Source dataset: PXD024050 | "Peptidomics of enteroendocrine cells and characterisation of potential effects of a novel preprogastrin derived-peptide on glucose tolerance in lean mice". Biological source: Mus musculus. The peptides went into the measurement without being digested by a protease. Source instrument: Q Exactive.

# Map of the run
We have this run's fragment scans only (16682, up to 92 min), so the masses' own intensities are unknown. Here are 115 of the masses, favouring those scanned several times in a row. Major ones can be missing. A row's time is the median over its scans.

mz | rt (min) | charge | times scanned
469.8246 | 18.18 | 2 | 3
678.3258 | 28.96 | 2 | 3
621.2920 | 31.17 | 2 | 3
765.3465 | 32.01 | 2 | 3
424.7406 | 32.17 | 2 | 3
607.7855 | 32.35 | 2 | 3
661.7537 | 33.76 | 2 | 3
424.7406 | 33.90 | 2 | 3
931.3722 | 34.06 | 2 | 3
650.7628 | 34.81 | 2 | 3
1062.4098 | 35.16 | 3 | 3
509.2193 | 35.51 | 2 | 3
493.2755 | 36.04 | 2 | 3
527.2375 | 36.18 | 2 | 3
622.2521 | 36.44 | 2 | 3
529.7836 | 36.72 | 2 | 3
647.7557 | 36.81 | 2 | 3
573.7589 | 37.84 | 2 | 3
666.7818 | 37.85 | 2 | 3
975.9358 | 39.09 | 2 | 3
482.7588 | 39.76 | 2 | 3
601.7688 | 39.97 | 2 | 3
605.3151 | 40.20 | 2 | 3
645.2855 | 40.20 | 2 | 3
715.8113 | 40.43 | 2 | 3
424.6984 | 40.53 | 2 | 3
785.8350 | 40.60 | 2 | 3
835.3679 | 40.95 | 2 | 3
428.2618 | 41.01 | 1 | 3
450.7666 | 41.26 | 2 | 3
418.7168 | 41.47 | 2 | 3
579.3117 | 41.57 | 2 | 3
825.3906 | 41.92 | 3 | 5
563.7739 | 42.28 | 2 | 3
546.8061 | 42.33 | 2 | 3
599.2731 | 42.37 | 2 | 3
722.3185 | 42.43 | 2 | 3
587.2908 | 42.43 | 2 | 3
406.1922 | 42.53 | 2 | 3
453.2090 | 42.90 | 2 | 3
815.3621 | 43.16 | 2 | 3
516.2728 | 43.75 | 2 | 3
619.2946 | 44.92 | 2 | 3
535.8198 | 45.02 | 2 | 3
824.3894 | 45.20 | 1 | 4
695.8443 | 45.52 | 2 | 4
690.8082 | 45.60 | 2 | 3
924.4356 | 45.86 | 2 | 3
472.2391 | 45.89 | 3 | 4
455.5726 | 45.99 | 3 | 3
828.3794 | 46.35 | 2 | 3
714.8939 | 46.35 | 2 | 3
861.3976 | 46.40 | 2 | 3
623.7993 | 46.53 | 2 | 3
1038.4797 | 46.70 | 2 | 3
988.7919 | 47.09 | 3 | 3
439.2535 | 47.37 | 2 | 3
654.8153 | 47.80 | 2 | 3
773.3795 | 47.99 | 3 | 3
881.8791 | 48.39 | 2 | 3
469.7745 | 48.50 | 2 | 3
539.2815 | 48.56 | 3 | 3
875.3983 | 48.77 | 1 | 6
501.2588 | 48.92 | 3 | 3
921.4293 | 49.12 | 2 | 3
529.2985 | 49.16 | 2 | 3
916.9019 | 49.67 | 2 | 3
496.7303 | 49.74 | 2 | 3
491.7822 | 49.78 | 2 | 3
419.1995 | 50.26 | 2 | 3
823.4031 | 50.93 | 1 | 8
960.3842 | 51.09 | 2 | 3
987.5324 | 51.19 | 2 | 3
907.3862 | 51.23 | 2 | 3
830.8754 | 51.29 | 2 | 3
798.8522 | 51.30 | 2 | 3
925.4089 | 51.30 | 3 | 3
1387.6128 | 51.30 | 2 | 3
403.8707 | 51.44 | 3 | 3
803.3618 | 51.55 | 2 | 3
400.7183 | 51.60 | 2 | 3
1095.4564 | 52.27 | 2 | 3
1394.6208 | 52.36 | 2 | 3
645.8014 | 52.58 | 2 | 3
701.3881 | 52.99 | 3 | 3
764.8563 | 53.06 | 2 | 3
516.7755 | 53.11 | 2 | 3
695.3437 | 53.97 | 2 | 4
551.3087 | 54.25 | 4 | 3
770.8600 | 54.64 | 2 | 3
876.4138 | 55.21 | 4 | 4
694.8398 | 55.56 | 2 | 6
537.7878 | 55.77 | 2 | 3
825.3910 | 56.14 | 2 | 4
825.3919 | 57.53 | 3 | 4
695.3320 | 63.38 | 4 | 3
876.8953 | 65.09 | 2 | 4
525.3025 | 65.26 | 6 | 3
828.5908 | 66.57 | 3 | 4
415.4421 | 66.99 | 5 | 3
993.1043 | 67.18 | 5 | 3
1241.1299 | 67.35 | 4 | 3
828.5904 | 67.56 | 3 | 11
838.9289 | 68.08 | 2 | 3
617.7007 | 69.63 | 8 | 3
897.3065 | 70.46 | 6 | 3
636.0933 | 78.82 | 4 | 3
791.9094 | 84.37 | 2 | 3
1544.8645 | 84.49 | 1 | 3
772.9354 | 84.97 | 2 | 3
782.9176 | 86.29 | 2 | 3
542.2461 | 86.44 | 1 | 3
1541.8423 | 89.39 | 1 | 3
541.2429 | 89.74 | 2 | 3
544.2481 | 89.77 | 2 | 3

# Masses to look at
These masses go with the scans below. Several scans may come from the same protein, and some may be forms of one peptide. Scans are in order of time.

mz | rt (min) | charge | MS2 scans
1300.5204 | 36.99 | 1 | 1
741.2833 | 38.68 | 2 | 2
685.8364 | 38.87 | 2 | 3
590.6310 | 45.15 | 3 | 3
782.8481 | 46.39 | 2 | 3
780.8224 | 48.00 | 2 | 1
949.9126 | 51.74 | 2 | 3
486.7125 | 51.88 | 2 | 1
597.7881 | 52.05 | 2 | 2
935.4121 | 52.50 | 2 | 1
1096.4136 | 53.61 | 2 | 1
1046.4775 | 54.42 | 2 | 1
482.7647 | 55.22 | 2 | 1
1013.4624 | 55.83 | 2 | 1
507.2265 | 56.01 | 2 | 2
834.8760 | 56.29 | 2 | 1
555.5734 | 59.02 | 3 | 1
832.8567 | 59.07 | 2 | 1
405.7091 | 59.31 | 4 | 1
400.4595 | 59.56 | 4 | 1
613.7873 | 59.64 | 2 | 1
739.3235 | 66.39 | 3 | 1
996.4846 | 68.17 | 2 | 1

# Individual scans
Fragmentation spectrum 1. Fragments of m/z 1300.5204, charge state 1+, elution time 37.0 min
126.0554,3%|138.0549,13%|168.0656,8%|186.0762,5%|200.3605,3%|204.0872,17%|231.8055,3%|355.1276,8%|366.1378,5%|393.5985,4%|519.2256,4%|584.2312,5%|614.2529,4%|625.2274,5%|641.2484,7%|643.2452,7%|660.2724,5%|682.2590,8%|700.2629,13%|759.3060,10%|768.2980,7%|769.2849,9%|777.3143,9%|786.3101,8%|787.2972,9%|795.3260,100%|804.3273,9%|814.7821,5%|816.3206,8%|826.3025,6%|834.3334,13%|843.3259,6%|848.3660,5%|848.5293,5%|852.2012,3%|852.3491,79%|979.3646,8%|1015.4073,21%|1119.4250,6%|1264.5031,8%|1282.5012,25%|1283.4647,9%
Peptide call: GGGNYGPGGSGGSGGY
Probability correct: 0.90
From: Heterogeneous nuclear ribonucleoproteins A2/B1 (Hnrnpa2b1, O88569)
Peak annotations: 584.2312: y7, 641.2484: y8, 795.3260: y10, 852.3491: y11, 1015.4073: y12, 660.2724: b8, 804.3273: b10, 777.3143: y10-H2O, 834.3334: y11-H2O, 643.2452: b8-NH3, 700.2629: b9-NH3, 786.3101: b10-H2O, 787.2972: b10-NH3, 843.3259: b11-H2O, 1282.5012: precursor-H2O

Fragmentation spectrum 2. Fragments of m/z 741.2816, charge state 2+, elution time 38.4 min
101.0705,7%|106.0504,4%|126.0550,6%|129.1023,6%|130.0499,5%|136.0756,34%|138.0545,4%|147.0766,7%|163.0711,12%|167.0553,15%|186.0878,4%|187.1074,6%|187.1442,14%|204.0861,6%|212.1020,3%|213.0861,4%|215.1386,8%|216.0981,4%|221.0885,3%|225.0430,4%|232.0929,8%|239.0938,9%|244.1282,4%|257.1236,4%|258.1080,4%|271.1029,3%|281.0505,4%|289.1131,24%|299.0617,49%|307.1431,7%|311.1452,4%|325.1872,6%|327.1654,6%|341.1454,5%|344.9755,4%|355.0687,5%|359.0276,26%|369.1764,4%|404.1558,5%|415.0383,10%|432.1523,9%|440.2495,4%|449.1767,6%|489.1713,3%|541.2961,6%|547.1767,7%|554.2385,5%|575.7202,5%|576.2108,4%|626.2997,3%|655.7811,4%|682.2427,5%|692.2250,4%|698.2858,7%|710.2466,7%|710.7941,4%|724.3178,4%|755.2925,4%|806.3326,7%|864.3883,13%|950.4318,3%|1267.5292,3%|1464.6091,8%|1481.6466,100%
Peptide call: GGGYDNYGGGNYGSGS
Probability correct: 0.90
From: Heterogeneous nuclear ribonucleoproteins A2/B1 (Hnrnpa2b1, O88569)
Peak annotations: 106.0504: y1, 163.0711: y2, 698.2858: y8, 755.2925: y9, 232.0929: y3-H2O, 289.1131: y4-H2O, 432.1523: b5-H2O, 547.1767: b6-NH3, 710.2466: b7-NH3, 136.0756: imm. Y

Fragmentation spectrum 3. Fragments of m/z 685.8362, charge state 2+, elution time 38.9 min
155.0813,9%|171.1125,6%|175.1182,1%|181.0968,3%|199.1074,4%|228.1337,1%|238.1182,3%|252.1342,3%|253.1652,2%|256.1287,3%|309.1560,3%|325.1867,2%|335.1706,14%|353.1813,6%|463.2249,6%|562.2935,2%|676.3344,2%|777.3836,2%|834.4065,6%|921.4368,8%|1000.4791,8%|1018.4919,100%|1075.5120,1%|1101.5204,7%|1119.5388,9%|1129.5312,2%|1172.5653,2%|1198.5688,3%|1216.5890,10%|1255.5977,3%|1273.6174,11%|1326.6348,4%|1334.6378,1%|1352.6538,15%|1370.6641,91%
Peptide call: PGPTPSGTNVGSSGR
Probability correct: 0.99
From: Protein transport protein Sec61 subunit beta (Sec61b, Q9CQS8)
Peak annotations: 175.1182: y1, 463.2249: y5, 562.2935: y6, 676.3344: y7, 777.3836: y8, 834.4065: y9, 921.4368: y10, 1018.4919: y11, 1119.5388: y12, 1216.5890: y13, 1273.6174: y14, 155.0813: b2, 252.1342: b3, 353.1813: b4, 1000.4791: y11-H2O, 1101.5204: y12-H2O, 1198.5688: y13-H2O, 1255.5977: y14-H2O, 335.1706: b4-H2O, 325.1867: a4, 1370.6641: precursor, 171.1125: int PT-CO, 181.0968: int PT-H2O, 199.1074: int PT, 238.1182: int GPT-H2O, 256.1287: int GPT

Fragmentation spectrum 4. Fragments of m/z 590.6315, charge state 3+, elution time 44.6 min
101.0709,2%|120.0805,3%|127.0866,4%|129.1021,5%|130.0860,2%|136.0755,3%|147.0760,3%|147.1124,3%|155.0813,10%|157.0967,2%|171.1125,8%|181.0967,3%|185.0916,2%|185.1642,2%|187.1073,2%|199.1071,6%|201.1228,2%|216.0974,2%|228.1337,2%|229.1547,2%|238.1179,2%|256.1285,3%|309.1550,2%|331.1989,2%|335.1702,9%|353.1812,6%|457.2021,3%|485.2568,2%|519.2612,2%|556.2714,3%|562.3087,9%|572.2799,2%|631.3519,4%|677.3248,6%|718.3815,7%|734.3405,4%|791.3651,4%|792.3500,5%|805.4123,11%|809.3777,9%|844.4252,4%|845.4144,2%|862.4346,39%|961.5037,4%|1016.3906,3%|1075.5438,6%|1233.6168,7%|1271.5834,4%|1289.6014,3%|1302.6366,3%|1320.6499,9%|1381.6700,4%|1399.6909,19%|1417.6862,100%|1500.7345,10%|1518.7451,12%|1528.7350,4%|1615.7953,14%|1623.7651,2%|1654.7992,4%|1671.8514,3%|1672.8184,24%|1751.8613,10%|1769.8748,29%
Against scan 3, the neutral mass is about 399.21 Da heavier. The peaks in common include scan 3's b2 and b4. Shifted by that mass: that scan's y5 to 862.4346 (y9 here), y6 to 961.5037 (y10 here), y7 to 1075.5438 (y11 here), y9 to 1233.6168 (y13 here), y10 to 1320.6499 (y14 here).
Peptide call: PGPTPSGTNVGSSGRSPSK
Probability correct: 0.99
From: Protein transport protein Sec61 subunit beta (Sec61b, Q9CQS8)
Peak annotations: 147.1124: y1, 331.1989: y3, 631.3519: y6, 718.3815: y7, 805.4123: y8, 862.4346: y9, 961.5037: y10, 1075.5438: y11, 1233.6168: y13, 1320.6499: y14, 1417.6862: y15, 1518.7451: y16, 1615.7953: y17, 1672.8184: y18, 155.0813: b2, 353.1812: b4, 809.3777: b9, 1623.7651: b18, 129.1021: y1-H2O, 130.0860: y1-NH3, 157.0967: y3-H2O++, 844.4252: y9-H2O, 845.4144: y9-NH3, 1302.6366: y14-H2O, 1399.6909: y15-H2O, 1500.7345: y16-H2O, 1654.7992: y18-H2O, 335.1702: b4-H2O, 519.2612: b6-H2O, 677.3248: b8-H2O, 791.3651: b9-H2O, 792.3500: b9-NH3, 127.0866: a2, 1769.8748: precursor, 171.1125: int PT-CO, 181.0967: int PT-H2O, 185.0916: int PS, 199.1071: int PT, 216.0974: int TN, 238.1179: int GPT-H2O, 256.1285: int GPT, 457.2021: int PSGTN, 556.2714: int PSGTNV

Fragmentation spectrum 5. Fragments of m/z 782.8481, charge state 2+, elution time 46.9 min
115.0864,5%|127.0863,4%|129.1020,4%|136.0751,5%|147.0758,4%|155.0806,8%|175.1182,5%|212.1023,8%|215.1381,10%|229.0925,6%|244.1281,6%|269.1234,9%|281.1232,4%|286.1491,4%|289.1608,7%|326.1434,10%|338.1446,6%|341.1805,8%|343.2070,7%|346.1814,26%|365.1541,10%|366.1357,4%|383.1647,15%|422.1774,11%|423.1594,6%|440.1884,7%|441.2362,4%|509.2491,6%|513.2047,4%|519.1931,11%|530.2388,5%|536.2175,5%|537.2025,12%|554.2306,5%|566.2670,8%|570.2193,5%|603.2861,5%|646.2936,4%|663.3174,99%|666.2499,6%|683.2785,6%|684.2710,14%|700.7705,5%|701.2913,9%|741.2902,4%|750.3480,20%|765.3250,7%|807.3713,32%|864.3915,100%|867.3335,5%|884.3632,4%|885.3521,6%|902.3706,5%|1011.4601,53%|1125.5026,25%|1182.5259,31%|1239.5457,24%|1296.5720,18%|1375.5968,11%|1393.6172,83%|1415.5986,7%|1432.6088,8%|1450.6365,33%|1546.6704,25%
Peptide call: GGGPGGGNFGGSPGYGGGR
Probability correct: 0.99
From: Heterogeneous nuclear ribonucleoproteins A2/B1 (Hnrnpa2b1, O88569)
Peak annotations: 175.1182: y1, 289.1608: y3, 346.1814: y4, 509.2491: y5, 566.2670: y6, 663.3174: y7, 750.3480: y8, 807.3713: y9, 864.3915: y10, 1011.4601: y11, 1125.5026: y12, 1182.5259: y13, 1239.5457: y14, 1296.5720: y15, 1393.6172: y16, 1450.6365: y17, 269.1234: b4, 326.1434: b5, 383.1647: b6, 440.1884: b7, 554.2306: b8, 701.2913: b9, 902.3706: b12, 646.2936: y7-NH3, 1375.5968: y16-H2O, 365.1541: b6-H2O, 422.1774: b7-H2O, 536.2175: b8-H2O, 537.2025: b8-NH3, 684.2710: b9-NH3, 741.2902: b10-NH3, 884.3632: b12-H2O, 885.3521: b12-NH3, 127.0863: int GP-CO, 155.0806: int GP, 212.1023: int GGP, 229.0925: int GGN, 136.0751: imm. Y

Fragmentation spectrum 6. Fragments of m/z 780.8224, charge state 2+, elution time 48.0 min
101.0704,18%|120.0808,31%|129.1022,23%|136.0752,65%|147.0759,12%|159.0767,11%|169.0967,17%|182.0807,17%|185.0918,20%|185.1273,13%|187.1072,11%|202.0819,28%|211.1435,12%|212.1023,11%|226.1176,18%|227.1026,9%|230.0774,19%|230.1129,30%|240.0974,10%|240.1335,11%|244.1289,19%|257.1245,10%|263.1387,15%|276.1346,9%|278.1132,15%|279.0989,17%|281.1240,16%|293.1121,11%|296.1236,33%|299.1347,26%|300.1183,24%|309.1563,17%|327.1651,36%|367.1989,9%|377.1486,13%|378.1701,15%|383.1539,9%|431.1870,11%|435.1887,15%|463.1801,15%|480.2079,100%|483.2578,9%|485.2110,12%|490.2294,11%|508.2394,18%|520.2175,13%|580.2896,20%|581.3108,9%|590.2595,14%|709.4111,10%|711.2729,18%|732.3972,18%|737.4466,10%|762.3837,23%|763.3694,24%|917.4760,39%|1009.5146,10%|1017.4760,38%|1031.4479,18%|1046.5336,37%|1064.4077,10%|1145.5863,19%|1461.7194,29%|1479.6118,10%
Peptide call: NDFGNYNQQPSNY
Probability correct: 0.99
From: Heterogeneous nuclear ribonucleoproteins A2/B1 (Hnrnpa2b1, O88569)
Peak annotations: 182.0807: y1, 296.1236: y2, 383.1539: y3, 480.2079: y4, 230.0774: b2, 377.1486: b3, 711.2729: b6, 278.1132: y2-H2O, 279.0989: y2-NH3, 463.1801: y4-NH3, 590.2595: y5-H2O, 1064.4077: b9-NH3, 202.0819: a2, 281.1240: int PSN-H2O, 299.1347: int PSN, 520.2175: int NYNQ, 101.0704: imm. Q, 120.0808: imm. F, 136.0752: imm. Y

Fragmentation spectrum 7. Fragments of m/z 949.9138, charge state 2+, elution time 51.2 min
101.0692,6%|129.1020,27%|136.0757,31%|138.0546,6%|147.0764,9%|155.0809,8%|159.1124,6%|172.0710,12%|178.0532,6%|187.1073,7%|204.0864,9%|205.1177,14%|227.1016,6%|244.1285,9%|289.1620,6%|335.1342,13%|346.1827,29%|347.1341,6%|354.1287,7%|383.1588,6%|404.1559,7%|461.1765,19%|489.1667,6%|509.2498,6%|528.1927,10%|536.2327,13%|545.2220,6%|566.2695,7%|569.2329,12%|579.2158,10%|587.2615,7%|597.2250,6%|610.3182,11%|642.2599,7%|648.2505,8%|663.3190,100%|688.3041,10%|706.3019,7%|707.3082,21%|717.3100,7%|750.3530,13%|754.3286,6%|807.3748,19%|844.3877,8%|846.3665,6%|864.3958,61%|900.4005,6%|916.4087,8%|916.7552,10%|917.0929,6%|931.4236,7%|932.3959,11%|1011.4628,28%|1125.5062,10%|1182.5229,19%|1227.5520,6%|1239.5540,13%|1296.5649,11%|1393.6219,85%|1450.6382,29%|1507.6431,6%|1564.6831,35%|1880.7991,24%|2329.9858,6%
Against scan 5, the neutral mass is about 334.13 Da heavier. Shared peaks include scan 5's y10, y11, y12, y13, y14, y15, y16 and y17.
Peptide call: NGYGGGPGGGNFGGSPGYGGGR
Probability correct: 0.99
From: Heterogeneous nuclear ribonucleoproteins A2/B1 (Hnrnpa2b1, O88569)
Peak annotations: 289.1620: y3, 346.1827: y4, 509.2498: y5, 566.2695: y6, 663.3190: y7, 750.3530: y8, 807.3748: y9, 864.3958: y10, 1011.4628: y11, 1125.5062: y12, 1182.5229: y13, 1239.5540: y14, 1296.5649: y15, 1393.6219: y16, 1450.6382: y17, 754.3286: y18++, 1564.6831: y19, 172.0710: b2, 335.1342: b3, 688.3041: y16-H2O++, 717.3100: y17-NH3++, 489.1667: b6-NH3, 642.2599: b8-H2O, 155.0809: int GP, 136.0757: imm. Y

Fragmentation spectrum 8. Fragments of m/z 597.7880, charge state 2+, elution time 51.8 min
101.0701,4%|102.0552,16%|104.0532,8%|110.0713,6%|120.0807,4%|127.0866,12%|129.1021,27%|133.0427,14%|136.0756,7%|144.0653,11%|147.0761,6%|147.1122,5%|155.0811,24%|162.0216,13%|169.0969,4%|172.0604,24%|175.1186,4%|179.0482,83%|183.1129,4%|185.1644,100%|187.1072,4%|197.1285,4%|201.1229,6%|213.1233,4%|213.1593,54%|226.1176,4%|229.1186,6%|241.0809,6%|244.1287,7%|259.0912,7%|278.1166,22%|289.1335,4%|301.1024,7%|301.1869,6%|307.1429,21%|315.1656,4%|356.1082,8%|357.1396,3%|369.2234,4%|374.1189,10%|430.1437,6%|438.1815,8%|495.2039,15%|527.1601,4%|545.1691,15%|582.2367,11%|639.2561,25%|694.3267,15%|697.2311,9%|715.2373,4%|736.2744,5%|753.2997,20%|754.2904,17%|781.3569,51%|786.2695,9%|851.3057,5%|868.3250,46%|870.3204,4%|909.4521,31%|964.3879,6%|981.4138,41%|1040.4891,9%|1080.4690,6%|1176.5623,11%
Peptide call: GPMKSGNFGGSR
Probability correct: 0.90
From: Heterogeneous nuclear ribonucleoproteins A2/B1 (Hnrnpa2b1, O88569)
Peak annotations: 175.1186: y1, 694.3267: y7, 781.3569: y8, 909.4521: y9, 1040.4891: y10, 155.0811: b2, 127.0866: a2, 104.0532: imm. M, 120.0807: imm. F

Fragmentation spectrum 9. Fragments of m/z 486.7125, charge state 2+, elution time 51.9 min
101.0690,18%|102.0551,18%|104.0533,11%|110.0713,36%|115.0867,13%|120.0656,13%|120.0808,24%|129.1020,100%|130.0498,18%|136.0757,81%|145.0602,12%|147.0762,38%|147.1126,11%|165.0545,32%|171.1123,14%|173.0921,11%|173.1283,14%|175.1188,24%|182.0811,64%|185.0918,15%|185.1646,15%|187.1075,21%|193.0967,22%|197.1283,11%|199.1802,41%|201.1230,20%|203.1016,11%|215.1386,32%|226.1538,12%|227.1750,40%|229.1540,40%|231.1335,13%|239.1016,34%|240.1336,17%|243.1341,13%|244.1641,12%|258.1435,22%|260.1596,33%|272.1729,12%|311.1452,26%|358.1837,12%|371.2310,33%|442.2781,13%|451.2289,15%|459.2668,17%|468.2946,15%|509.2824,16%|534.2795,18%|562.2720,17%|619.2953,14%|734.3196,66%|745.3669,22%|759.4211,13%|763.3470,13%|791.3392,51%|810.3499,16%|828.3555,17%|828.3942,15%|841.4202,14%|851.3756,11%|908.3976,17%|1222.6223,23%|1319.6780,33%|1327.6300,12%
Peptide call: GSGRGFGDGY
Probability correct: 0.99
From: Heterogeneous nuclear ribonucleoproteins A2/B1 (Hnrnpa2b1, O88569)
Peak annotations: 182.0811: y1, 239.1016: y2, 828.3555: y8, 145.0602: b2, 358.1837: b4, 562.2720: b6, 619.2953: b7, 734.3196: b8, 791.3392: b9, 810.3499: y8-H2O, 534.2795: a6, 763.3470: a9, 120.0808: imm. F, 136.0757: imm. Y

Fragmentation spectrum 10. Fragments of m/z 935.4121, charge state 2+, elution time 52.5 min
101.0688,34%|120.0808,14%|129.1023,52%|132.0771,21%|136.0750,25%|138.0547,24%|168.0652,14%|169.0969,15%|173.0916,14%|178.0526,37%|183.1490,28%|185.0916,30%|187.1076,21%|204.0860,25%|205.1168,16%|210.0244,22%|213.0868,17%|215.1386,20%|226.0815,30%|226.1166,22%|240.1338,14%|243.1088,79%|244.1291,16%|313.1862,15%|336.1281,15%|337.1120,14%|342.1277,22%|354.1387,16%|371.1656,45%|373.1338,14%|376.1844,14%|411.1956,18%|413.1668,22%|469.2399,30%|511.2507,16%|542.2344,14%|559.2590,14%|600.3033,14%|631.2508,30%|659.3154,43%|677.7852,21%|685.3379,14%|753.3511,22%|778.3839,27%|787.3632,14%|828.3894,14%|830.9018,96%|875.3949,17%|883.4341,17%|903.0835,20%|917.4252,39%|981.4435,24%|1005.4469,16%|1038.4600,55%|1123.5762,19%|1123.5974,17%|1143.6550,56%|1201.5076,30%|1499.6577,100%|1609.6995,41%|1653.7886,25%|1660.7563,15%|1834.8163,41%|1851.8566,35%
Peptide call: NQQPSNYGPMKSGNFGGS
Probability correct: 0.90
From: Heterogeneous nuclear ribonucleoproteins A2/B1 (Hnrnpa2b1, O88569)
Peak annotations: 753.3511: y8, 981.4435: y10, 1038.4600: y11, 1499.6577: y15, 243.1088: b2, 371.1656: b3, 1609.6995: y16-H2O, 226.0815: b2-NH3, 354.1387: b3-NH3, 120.0808: imm. F, 136.0750: imm. Y

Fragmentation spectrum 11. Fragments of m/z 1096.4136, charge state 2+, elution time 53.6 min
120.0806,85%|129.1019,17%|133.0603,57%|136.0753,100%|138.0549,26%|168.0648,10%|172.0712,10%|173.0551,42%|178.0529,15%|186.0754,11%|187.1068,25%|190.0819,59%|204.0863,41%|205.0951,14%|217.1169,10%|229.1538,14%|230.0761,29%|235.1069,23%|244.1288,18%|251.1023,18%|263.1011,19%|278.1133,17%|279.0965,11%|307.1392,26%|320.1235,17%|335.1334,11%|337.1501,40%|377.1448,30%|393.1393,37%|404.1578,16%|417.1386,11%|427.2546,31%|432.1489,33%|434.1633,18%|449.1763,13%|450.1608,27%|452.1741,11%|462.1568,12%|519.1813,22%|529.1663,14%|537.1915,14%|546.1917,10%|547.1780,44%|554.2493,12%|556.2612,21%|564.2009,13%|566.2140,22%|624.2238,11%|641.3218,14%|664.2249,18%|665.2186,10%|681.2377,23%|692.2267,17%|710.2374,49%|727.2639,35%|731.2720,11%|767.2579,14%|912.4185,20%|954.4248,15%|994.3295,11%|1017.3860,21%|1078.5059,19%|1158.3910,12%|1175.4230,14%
Peptide call: GGGYDNYGGGNYGSGSYNDFGN
Probability correct: 0.99
From: Heterogeneous nuclear ribonucleoproteins A2/B1 (Hnrnpa2b1, O88569)
Peak annotations: 133.0603: y1, 190.0819: y2, 337.1501: y3, 452.1741: y4, 566.2140: y5, 1017.3860: y10, 172.0712: b3, 335.1334: b4, 450.1608: b5, 564.2009: b6, 727.2639: b7, 1175.4230: b12, 173.0551: y2-NH3, 320.1235: y3-NH3, 434.1633: y4-H2O, 432.1489: b5-H2O, 546.1917: b6-H2O, 547.1780: b6-NH3, 710.2374: b7-NH3, 767.2579: b8-NH3, 1158.3910: b12-NH3, 307.1392: a4, 205.0951: int FG, 230.0761: int DN, 235.1069: int DF-CO, 251.1023: int SY, 263.1011: int DF, 278.1133: int NY, 279.0965: int YD, 377.1448: int NDF, 393.1393: int YDN, 120.0806: imm. F, 136.0753: imm. Y

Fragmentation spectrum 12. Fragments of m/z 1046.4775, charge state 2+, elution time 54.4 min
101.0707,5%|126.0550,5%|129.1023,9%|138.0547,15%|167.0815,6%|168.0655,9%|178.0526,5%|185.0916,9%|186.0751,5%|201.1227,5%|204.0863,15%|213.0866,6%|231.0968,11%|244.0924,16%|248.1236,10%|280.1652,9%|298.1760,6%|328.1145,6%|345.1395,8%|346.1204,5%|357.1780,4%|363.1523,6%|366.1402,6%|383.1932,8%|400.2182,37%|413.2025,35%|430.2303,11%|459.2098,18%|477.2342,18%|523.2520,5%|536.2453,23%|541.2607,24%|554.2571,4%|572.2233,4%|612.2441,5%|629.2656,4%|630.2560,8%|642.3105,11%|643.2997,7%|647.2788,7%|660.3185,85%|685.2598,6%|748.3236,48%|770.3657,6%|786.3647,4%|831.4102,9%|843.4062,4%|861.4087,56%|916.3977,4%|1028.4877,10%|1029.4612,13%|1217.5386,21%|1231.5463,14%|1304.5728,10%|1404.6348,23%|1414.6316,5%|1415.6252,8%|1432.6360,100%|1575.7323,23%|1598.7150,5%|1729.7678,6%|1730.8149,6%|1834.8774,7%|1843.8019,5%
Peptide call: DYTRPDLPSGDSQPSLDQT
Probability correct: 0.99
From: Polypyrimidine tract-binding protein 1 (Ptbp1, P17225)
Peak annotations: 248.1236: y2, 363.1523: y3, 660.3185: y6, 1231.5463: y12, 536.2453: b4, 748.3236: b6, 861.4087: b7, 523.2520: b9++, 1217.5386: b11, 1304.5728: b12, 1432.6360: b13, 231.0968: y2-NH3, 345.1395: y3-H2O, 346.1204: y3-NH3, 459.2098: y4-NH3, 642.3105: y6-H2O, 770.3657: y7-H2O, 843.4062: b7-H2O, 1414.6316: b13-H2O, 1598.7150: b15-H2O, 1404.6348: a13, 167.0815: int PS-H2O, 185.0916: int PS, 201.1227: int SL, 213.0866: int PD, 244.0924: int DQ, 280.1652: int LPS-H2O, 298.1760: int LPS, 357.1780: int LDQ, 413.2025: int DLPS, 541.2607: int PSLDQ, 101.0707: imm. Q, 1415.6252: b13-H2O 13C

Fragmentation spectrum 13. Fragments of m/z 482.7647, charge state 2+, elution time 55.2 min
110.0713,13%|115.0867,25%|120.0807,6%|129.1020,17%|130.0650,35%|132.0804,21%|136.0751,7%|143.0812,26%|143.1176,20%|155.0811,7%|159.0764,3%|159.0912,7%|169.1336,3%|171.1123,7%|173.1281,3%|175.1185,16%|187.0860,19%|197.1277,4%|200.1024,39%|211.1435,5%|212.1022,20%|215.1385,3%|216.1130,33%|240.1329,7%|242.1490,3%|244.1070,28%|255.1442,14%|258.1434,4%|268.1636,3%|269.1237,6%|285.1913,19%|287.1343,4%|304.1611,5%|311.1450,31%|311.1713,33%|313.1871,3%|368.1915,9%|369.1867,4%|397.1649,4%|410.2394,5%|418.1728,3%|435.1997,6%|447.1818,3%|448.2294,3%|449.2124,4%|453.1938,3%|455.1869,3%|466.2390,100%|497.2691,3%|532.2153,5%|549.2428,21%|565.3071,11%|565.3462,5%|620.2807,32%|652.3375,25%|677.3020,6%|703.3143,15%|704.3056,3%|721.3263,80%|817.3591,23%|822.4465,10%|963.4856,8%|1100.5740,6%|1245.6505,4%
Peptide call: AAGLSVPNVH
Probability correct: 0.99
From: Polypyrimidine tract-binding protein 1 (Ptbp1, P17225)
Peak annotations: 255.1442: y2, 369.1867: y3, 466.2390: y4, 565.3071: y5, 652.3375: y6, 822.4465: y8, 143.0812: b2, 200.1024: b3, 313.1871: b4, 448.2294: y4-H2O, 449.2124: y4-NH3, 115.0867: a2, 285.1913: a4, 240.1329: int GLS-H2O, 242.1490: int AGL, 258.1434: int GLS, 311.1713: int VPN, 410.2394: int VPNV, 110.0713: imm. H

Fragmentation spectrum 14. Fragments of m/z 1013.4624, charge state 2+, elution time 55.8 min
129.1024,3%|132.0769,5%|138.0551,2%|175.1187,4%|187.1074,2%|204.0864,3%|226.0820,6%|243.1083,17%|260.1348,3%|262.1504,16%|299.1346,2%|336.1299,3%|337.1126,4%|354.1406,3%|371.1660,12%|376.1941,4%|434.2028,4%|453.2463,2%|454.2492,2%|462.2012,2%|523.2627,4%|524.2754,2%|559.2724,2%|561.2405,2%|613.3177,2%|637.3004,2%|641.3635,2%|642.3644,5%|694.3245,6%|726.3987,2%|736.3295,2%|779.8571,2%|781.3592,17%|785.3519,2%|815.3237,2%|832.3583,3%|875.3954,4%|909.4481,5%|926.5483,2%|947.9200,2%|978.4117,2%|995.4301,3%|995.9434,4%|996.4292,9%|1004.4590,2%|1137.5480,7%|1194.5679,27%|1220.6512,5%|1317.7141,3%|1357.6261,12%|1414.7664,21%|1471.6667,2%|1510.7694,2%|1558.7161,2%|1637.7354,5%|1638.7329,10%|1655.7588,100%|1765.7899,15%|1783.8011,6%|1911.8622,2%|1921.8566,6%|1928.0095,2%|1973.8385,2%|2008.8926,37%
Against scan 10, the neutral mass is about 156.10 Da heavier. Shared peaks include scan 10's b2 and b3. Moved by the same mass: scan 10's y8 to 909.4481 (y9 here), y10 to 1137.5480 (y11 here), y11 to 1194.5679 (y12 here), y15 to 1655.7588 (y16 here).
Peptide call: NQQPSNYGPMKSGNFGGSR
Probability correct: 0.99
From: Heterogeneous nuclear ribonucleoproteins A2/B1 (Hnrnpa2b1, O88569)
Peak annotations: 175.1187: y1, 262.1504: y2, 376.1941: y4, 523.2627: y5, 637.3004: y6, 694.3245: y7, 781.3592: y8, 909.4481: y9, 1137.5480: y11, 1194.5679: y12, 1357.6261: y13, 1471.6667: y14, 736.3295: y14++, 1558.7161: y15, 779.8571: y15++, 1655.7588: y16, 1783.8011: y17, 1911.8622: y18, 243.1083: b2, 371.1660: b3, 832.3583: b7, 1637.7354: y16-H2O, 1638.7329: y16-NH3, 1765.7899: y17-H2O, 947.9200: y18-NH3++, 226.0820: b2-NH3, 354.1406: b3-NH3, 815.3237: b7-NH3, 1004.4590: precursor-H2O++, 299.1346: int PSN, 462.2012: int PSNY

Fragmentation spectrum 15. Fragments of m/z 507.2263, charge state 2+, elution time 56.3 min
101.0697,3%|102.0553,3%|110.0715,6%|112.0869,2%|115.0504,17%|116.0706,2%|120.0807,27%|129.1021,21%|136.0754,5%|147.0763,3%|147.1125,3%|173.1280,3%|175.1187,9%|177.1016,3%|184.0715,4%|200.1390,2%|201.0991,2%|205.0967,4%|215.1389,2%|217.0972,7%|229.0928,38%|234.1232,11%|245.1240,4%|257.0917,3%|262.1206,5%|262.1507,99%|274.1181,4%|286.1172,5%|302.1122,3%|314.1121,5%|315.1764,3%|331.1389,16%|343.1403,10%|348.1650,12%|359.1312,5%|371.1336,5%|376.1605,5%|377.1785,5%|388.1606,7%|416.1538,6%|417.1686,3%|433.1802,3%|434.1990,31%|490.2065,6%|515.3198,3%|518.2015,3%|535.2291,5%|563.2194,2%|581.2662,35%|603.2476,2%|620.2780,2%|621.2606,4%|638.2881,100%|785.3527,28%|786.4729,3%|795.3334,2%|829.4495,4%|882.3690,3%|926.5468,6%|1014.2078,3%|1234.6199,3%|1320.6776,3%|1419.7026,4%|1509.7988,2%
Peptide call: GGNFGFGDSR
Probability correct: 0.99
From: Heterogeneous nuclear ribonucleoproteins A2/B1 (Hnrnpa2b1, O88569)
Peak annotations: 175.1187: y1, 262.1507: y2, 377.1785: y3, 434.1990: y4, 581.2662: y5, 638.2881: y6, 785.3527: y7, 115.0504: b2, 229.0928: b3, 376.1605: b4, 433.1802: b5, 245.1240: y2-NH3, 417.1686: y4-NH3, 620.2780: y6-H2O, 621.2606: y6-NH3, 882.3690: y8-NH3, 359.1312: b4-NH3, 416.1538: b5-NH3, 563.2194: b6-NH3, 201.0991: a3, 348.1650: a4, 177.1016: int FG-CO, 205.0967: int FG, 234.1232: int NF-CO, 262.1206: int NF, 112.0869: imm. R-NH3, 120.0807: imm. F

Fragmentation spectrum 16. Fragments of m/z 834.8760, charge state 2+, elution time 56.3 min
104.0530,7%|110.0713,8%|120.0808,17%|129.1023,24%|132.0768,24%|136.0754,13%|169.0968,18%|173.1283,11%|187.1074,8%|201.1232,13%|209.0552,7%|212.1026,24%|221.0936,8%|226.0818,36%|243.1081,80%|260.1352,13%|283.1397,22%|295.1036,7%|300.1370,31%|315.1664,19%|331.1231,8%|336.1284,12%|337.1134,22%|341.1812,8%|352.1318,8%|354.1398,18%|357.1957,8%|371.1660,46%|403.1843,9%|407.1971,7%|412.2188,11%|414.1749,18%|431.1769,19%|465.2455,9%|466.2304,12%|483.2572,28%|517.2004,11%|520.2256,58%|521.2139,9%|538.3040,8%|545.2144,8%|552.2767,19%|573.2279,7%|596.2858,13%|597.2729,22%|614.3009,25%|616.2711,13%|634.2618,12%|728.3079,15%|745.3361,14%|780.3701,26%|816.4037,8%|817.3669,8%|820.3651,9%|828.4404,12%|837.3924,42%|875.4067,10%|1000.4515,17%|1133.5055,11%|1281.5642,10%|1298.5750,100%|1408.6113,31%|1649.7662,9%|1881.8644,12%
Relative to scan 10, the neutral mass is about 201.07 Da lighter. Shared peaks include scan 10's b2 and b3. Shifted by that mass: that scan's y8 to 552.2767 (y5 here), y10 to 780.3701 (y7 here), y11 to 837.3924 (y8 here), y15 to 1298.5750 (y12 here).
Peptide call: NQQPSNYGPMKSGNF
Probability correct: 0.90
From: Heterogeneous nuclear ribonucleoproteins A2/B1 (Hnrnpa2b1, O88569)
Peak annotations: 552.2767: y5, 780.3701: y7, 837.3924: y8, 1000.4515: y9, 1298.5750: y12, 243.1081: b2, 371.1660: b3, 820.3651: y8-NH3, 1281.5642: y12-NH3, 226.0818: b2-NH3, 354.1398: b3-NH3, 221.0936: int YG, 357.1957: int PMK, 616.2711: int PSNYGP, 104.0530: imm. M, 120.0808: imm. F, 136.0754: imm. Y

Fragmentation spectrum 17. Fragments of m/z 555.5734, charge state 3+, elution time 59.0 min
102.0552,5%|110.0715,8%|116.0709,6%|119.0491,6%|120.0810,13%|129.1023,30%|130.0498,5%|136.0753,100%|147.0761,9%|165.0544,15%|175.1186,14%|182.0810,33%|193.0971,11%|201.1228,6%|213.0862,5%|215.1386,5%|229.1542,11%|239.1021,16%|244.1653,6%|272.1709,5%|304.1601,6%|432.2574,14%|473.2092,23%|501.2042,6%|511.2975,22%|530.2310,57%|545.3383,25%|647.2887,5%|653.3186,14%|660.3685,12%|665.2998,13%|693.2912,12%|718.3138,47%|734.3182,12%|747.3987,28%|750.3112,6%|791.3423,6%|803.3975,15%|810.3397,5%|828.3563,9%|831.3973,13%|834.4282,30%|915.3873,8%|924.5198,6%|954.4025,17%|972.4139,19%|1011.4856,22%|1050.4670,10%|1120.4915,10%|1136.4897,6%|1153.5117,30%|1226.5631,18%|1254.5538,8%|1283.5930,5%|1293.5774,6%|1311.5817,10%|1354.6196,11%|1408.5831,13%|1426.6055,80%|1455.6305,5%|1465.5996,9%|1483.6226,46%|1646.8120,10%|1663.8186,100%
Relative to scan 9, this peptide measures about 692.29 Da heavier. The peaks in common include scan 9's y1, y2 and y8. Shifted by that mass: scan 9's b4 to 1050.4670 (b11 here), b6 to 1254.5538 (b13 here), b7 to 1311.5817 (b14 here), b8 to 1426.6055 (b15 here), b9 to 1483.6226 (b16 here).
Peptide call: RGGSDGYGSGRGFGDGY
Probability correct: 0.99
From: Heterogeneous nuclear ribonucleoproteins A2/B1 (Hnrnpa2b1, O88569)
Peak annotations: 182.0810: y1, 239.1021: y2, 828.3563: y8, 915.3873: y9, 972.4139: y10, 473.2092: b5, 530.2310: b6, 693.2912: b7, 750.3112: b8, 1050.4670: b11, 1254.5538: b13, 1311.5817: b14, 1426.6055: b15, 1483.6226: b16, 810.3397: y8-H2O, 954.4025: y10-H2O, 1293.5774: b14-H2O, 647.2887: b14-H2O++, 1408.5831: b15-H2O, 1465.5996: b16-H2O, 665.2998: a7, 1226.5631: a13, 1455.6305: a16, 120.0810: imm. F, 136.0753: imm. Y
Probably mixed in: YGREPDLSSDIKER (3+, m/z 555.61): 175.1186: y1, 304.1601: y2, 432.2574: y3, 545.3383: y4, 660.3685: y5, 718.3138: b6, 747.3987: y6, 831.3973: b7, 834.4282: y7, 1120.4915: b10

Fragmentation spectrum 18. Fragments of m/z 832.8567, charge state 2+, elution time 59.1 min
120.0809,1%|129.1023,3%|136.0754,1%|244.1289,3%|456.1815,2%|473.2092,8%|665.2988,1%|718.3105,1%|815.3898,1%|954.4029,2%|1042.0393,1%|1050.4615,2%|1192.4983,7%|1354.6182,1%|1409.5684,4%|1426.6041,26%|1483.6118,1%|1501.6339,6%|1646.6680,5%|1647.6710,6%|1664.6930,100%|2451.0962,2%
The same neutral mass as scan 17, in a different charge state and at about the same time. Shared peaks include scan 17's b5, b11, b15 and b16.
Peptide call: RGGSDGYGSGRGFGDGY
Probability correct: 0.90
From: Heterogeneous nuclear ribonucleoproteins A2/B1 (Hnrnpa2b1, O88569)
Peak annotations: 1192.4983: y12, 473.2092: b5, 1050.4615: b11, 1426.6041: b15, 1483.6118: b16, 954.4029: y10-H2O, 456.1815: b5-NH3, 1409.5684: b15-NH3, 1664.6930: precursor, 120.0809: imm. F, 136.0754: imm. Y

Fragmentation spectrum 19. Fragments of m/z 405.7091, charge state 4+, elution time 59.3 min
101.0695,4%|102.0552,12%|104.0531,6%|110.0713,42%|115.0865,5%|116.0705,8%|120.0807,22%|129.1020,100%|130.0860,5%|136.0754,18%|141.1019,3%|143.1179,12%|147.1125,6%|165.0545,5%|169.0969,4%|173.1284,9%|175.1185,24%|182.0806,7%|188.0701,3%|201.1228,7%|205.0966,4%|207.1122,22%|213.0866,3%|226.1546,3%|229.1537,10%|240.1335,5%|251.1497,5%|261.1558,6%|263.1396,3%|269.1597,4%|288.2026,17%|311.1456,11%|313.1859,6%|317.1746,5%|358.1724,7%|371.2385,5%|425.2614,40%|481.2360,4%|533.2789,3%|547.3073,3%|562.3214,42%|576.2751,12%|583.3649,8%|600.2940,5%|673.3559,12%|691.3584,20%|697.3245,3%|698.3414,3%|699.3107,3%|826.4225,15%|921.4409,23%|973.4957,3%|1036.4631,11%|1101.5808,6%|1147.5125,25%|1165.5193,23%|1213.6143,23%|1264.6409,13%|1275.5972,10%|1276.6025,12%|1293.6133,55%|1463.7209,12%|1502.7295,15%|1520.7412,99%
Peptide call: VGGIKEDTEEHHLR
Probability correct: 0.99
From: Heterogeneous nuclear ribonucleoproteins A2/B1 (Hnrnpa2b1, O88569) (or a close relative)
Peak annotations: 175.1185: y1, 288.2026: y2, 425.2614: y3, 562.3214: y4, 691.3584: y5, 1165.5193: y9, 1293.6133: y10, 1463.7209: y12, 1520.7412: y13, 673.3559: y5-H2O, 1147.5125: y9-H2O, 1275.5972: y10-H2O, 1502.7295: y13-H2O, 129.1020: a2, 251.1497: int HL, 102.0552: imm. E, 110.0713: imm. H, 1276.6025: y10-H2O 13C

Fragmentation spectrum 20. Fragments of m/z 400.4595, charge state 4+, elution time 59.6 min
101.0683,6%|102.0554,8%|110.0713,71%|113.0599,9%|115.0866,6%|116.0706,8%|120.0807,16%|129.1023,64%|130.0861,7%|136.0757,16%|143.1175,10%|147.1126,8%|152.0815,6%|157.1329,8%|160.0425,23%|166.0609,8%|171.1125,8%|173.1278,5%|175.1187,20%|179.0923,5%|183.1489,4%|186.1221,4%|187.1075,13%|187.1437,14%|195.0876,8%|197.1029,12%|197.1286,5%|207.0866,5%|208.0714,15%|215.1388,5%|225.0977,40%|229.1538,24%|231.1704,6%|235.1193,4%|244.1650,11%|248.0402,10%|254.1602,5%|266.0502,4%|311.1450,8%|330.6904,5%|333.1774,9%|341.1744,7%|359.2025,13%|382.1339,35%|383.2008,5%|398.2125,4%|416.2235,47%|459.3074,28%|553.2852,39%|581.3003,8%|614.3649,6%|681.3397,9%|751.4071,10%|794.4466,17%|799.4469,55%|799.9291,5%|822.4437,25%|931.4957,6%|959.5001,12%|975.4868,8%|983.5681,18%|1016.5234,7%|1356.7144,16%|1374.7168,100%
Peptide call: SHPREPTLGAHGPSR
Probability correct: 0.99
From: Ribonucleoprotein PTB-binding 1 (Raver1, Q9CW46)
Peak annotations: 175.1187: y1, 359.2025: y3, 416.2235: y4, 553.2852: y5, 681.3397: y7, 341.1744: y7++, 1374.7168: y13, 225.0977: b2, 975.4868: b9, 398.2125: y4-H2O, 1356.7144: y13-H2O, 207.0866: b2-H2O, 197.1029: a2, 383.2008: int PRE, 581.3003: int PREPT, 102.0554: imm. E, 110.0713: imm. H

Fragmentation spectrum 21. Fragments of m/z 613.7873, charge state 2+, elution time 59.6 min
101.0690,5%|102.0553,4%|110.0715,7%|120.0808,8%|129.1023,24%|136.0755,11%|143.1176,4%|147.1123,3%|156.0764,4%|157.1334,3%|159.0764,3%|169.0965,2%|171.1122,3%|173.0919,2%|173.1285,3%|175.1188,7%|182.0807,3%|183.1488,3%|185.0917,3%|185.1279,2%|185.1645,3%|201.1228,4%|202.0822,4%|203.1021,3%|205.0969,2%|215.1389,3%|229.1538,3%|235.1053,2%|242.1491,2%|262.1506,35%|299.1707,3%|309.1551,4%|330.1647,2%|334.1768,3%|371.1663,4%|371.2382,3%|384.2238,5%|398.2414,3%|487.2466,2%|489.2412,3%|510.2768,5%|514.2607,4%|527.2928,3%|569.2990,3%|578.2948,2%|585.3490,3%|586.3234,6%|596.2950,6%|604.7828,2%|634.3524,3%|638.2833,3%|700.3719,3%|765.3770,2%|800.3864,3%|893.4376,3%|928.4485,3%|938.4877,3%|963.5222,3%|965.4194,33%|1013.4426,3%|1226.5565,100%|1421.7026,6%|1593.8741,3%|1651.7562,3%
Relative to scan 15, this peptide measures about 213.12 Da heavier. The peaks in common include that scan's y1, y2 and y6.
Peptide call: GRGGNFGFGDSR
Probability correct: 0.90
From: Heterogeneous nuclear ribonucleoproteins A2/B1 (Hnrnpa2b1, O88569)
Peak annotations: 175.1188: y1, 262.1506: y2, 638.2833: y6, 1013.4426: y10, 965.4194: b10, 604.7828: precursor-H2O++, 1226.5565: precursor, 120.0808: imm. F

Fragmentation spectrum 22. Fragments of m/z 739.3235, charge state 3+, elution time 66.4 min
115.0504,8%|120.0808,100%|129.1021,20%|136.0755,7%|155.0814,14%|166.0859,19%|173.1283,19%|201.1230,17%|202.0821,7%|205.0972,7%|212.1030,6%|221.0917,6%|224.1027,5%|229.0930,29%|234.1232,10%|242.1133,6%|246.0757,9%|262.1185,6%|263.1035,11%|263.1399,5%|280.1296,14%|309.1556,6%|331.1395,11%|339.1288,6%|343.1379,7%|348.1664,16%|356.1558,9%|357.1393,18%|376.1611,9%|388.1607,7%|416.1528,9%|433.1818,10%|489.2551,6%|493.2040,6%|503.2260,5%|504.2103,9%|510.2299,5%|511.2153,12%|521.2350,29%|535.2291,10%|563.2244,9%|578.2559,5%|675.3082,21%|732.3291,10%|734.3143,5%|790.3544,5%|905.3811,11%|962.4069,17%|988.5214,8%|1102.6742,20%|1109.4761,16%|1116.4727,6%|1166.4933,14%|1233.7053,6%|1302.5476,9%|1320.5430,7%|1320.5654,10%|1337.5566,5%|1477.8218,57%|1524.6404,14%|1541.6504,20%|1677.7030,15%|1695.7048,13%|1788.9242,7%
Relative to scan 15, this peptide measures about 1202.51 Da heavier. Shared peaks include scan 15's b2, b3, b4 and b5.
Peptide call: GGNFGFGDSRGGGGNFGPGPGSNF
Probability correct: 0.99
From: Heterogeneous nuclear ribonucleoproteins A2/B1 (Hnrnpa2b1, O88569)
Peak annotations: 166.0859: y1, 280.1296: y2, 521.2350: y5, 578.2559: y6, 675.3082: y7, 732.3291: y8, 790.3544: y17++, 115.0504: b2, 229.0930: b3, 376.1611: b4, 433.1818: b5, 1109.4761: b12, 1166.4933: b13, 1337.5566: b15, 1541.6504: b17, 262.1185: y2-H2O, 263.1035: y2-NH3, 503.2260: y5-H2O, 504.2103: y5-NH3, 416.1528: b5-NH3, 563.2244: b6-NH3, 1320.5430: b15-NH3, 1677.7030: b19-H2O, 348.1664: a4, 155.0814: int GP, 202.0821: int SN, 205.0972: int FG, 212.1030: int GPG, 224.1027: int PGS-H2O, 242.1133: int PGS, 309.1556: int GPGP, 356.1558: int PGSN, 510.2299: int PGPGSN, 120.0808: imm. F

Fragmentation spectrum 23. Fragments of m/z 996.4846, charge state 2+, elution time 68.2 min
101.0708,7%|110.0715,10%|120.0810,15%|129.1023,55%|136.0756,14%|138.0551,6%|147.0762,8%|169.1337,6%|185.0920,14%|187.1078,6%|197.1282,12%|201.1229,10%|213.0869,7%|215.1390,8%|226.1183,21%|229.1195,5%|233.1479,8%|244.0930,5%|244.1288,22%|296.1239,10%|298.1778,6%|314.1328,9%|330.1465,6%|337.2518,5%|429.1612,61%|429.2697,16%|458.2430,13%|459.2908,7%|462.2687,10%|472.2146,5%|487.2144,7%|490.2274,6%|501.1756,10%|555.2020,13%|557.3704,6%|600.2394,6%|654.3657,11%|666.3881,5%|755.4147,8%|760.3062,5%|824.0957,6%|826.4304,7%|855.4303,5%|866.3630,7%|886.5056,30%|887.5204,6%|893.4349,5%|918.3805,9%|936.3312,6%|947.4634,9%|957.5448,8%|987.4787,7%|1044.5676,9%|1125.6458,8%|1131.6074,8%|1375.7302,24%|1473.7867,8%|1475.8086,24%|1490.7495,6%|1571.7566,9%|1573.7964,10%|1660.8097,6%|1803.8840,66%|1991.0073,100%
Peptide call: STPSEDPFSSAPMTKPVTL
Probability correct: 0.99
From: Protein numb homolog (Numb, Q9QZS3)
Peak annotations: 233.1479: y2, 429.2697: y4, 557.3704: y5, 886.5056: y8, 957.5448: y9, 1044.5676: y10, 1131.6074: y11, 1375.7302: y13, 1490.7495: y14, 1803.8840: y17, 215.1390: y2-H2O, 893.4349: y17-H2O++, 987.4787: precursor-H2O++, 296.1239: int PSE-H2O, 298.1778: int PVT, 314.1328: int PSE, 330.1465: int PMT, 429.1612: int PSED, 458.2430: int PMTK, 490.2274: int PFSSA, 654.3657: int PMTKPV, 120.0810: imm. F

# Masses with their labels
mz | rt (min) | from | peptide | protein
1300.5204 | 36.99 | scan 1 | GGGNYGPGGSGGSGGY | Hnrnpa2b1
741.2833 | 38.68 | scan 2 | GGGYDNYGGGNYGSGS | Hnrnpa2b1
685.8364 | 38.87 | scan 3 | PGPTPSGTNVGSSGR | Sec61b
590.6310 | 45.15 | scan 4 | PGPTPSGTNVGSSGRSPSK | Sec61b
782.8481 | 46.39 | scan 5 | GGGPGGGNFGGSPGYGGGR | Hnrnpa2b1
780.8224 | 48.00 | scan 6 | NDFGNYNQQPSNY | Hnrnpa2b1
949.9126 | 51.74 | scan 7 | NGYGGGPGGGNFGGSPGYGGGR | Hnrnpa2b1
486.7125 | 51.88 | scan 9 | GSGRGFGDGY | Hnrnpa2b1
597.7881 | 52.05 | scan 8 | GPMKSGNFGGSR | Hnrnpa2b1
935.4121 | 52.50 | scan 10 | NQQPSNYGPMKSGNFGGS | Hnrnpa2b1
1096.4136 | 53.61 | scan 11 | GGGYDNYGGGNYGSGSYNDFGN | Hnrnpa2b1
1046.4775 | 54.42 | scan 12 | DYTRPDLPSGDSQPSLDQT | Ptbp1
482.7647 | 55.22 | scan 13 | AAGLSVPNVH | Ptbp1
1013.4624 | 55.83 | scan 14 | NQQPSNYGPMKSGNFGGSR | Hnrnpa2b1
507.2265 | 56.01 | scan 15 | GGNFGFGDSR | Hnrnpa2b1
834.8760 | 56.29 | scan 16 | NQQPSNYGPMKSGNF | Hnrnpa2b1
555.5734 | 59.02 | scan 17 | RGGSDGYGSGRGFGDGY | Hnrnpa2b1
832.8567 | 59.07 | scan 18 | RGGSDGYGSGRGFGDGY | Hnrnpa2b1
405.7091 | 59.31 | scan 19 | VGGIKEDTEEHHLR | Hnrnpa2b1 (or a close relative)
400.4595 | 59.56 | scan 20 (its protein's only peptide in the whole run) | SHPREPTLGAHGPSR | Raver1 (rests on one peptide)
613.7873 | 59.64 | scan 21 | GRGGNFGFGDSR | Hnrnpa2b1
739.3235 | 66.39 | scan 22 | GGNFGFGDSRGGGGNFGPGPGSNF | Hnrnpa2b1
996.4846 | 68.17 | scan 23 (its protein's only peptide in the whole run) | STPSEDPFSSAPMTKPVTL | Numb (rests on one peptide)

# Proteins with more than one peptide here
- Scans 1, 2, 5, 6, 7, 8, 9, 10, 11, 14, 15, 16, 17, 18, 19, 21 and 22: 16 peptides of Heterogeneous nuclear ribonucleoproteins A2/B1 (Hnrnpa2b1, O88569). These scans cover residues 116-129, 202-266, 284-325 and 332-347 of its 353 residues. 1 of the peptides could also come from a close relative.
- Scans 3 and 4: 2 peptides of Protein transport protein Sec61 subunit beta (Sec61b, Q9CQS8). These scans cover residues 2-20 of its 96 residues.
- Scans 12 and 13: 2 peptides of Polypyrimidine tract-binding protein 1 (Ptbp1, P17225). These scans cover residues 273-291 and 321-330 of its 555 residues.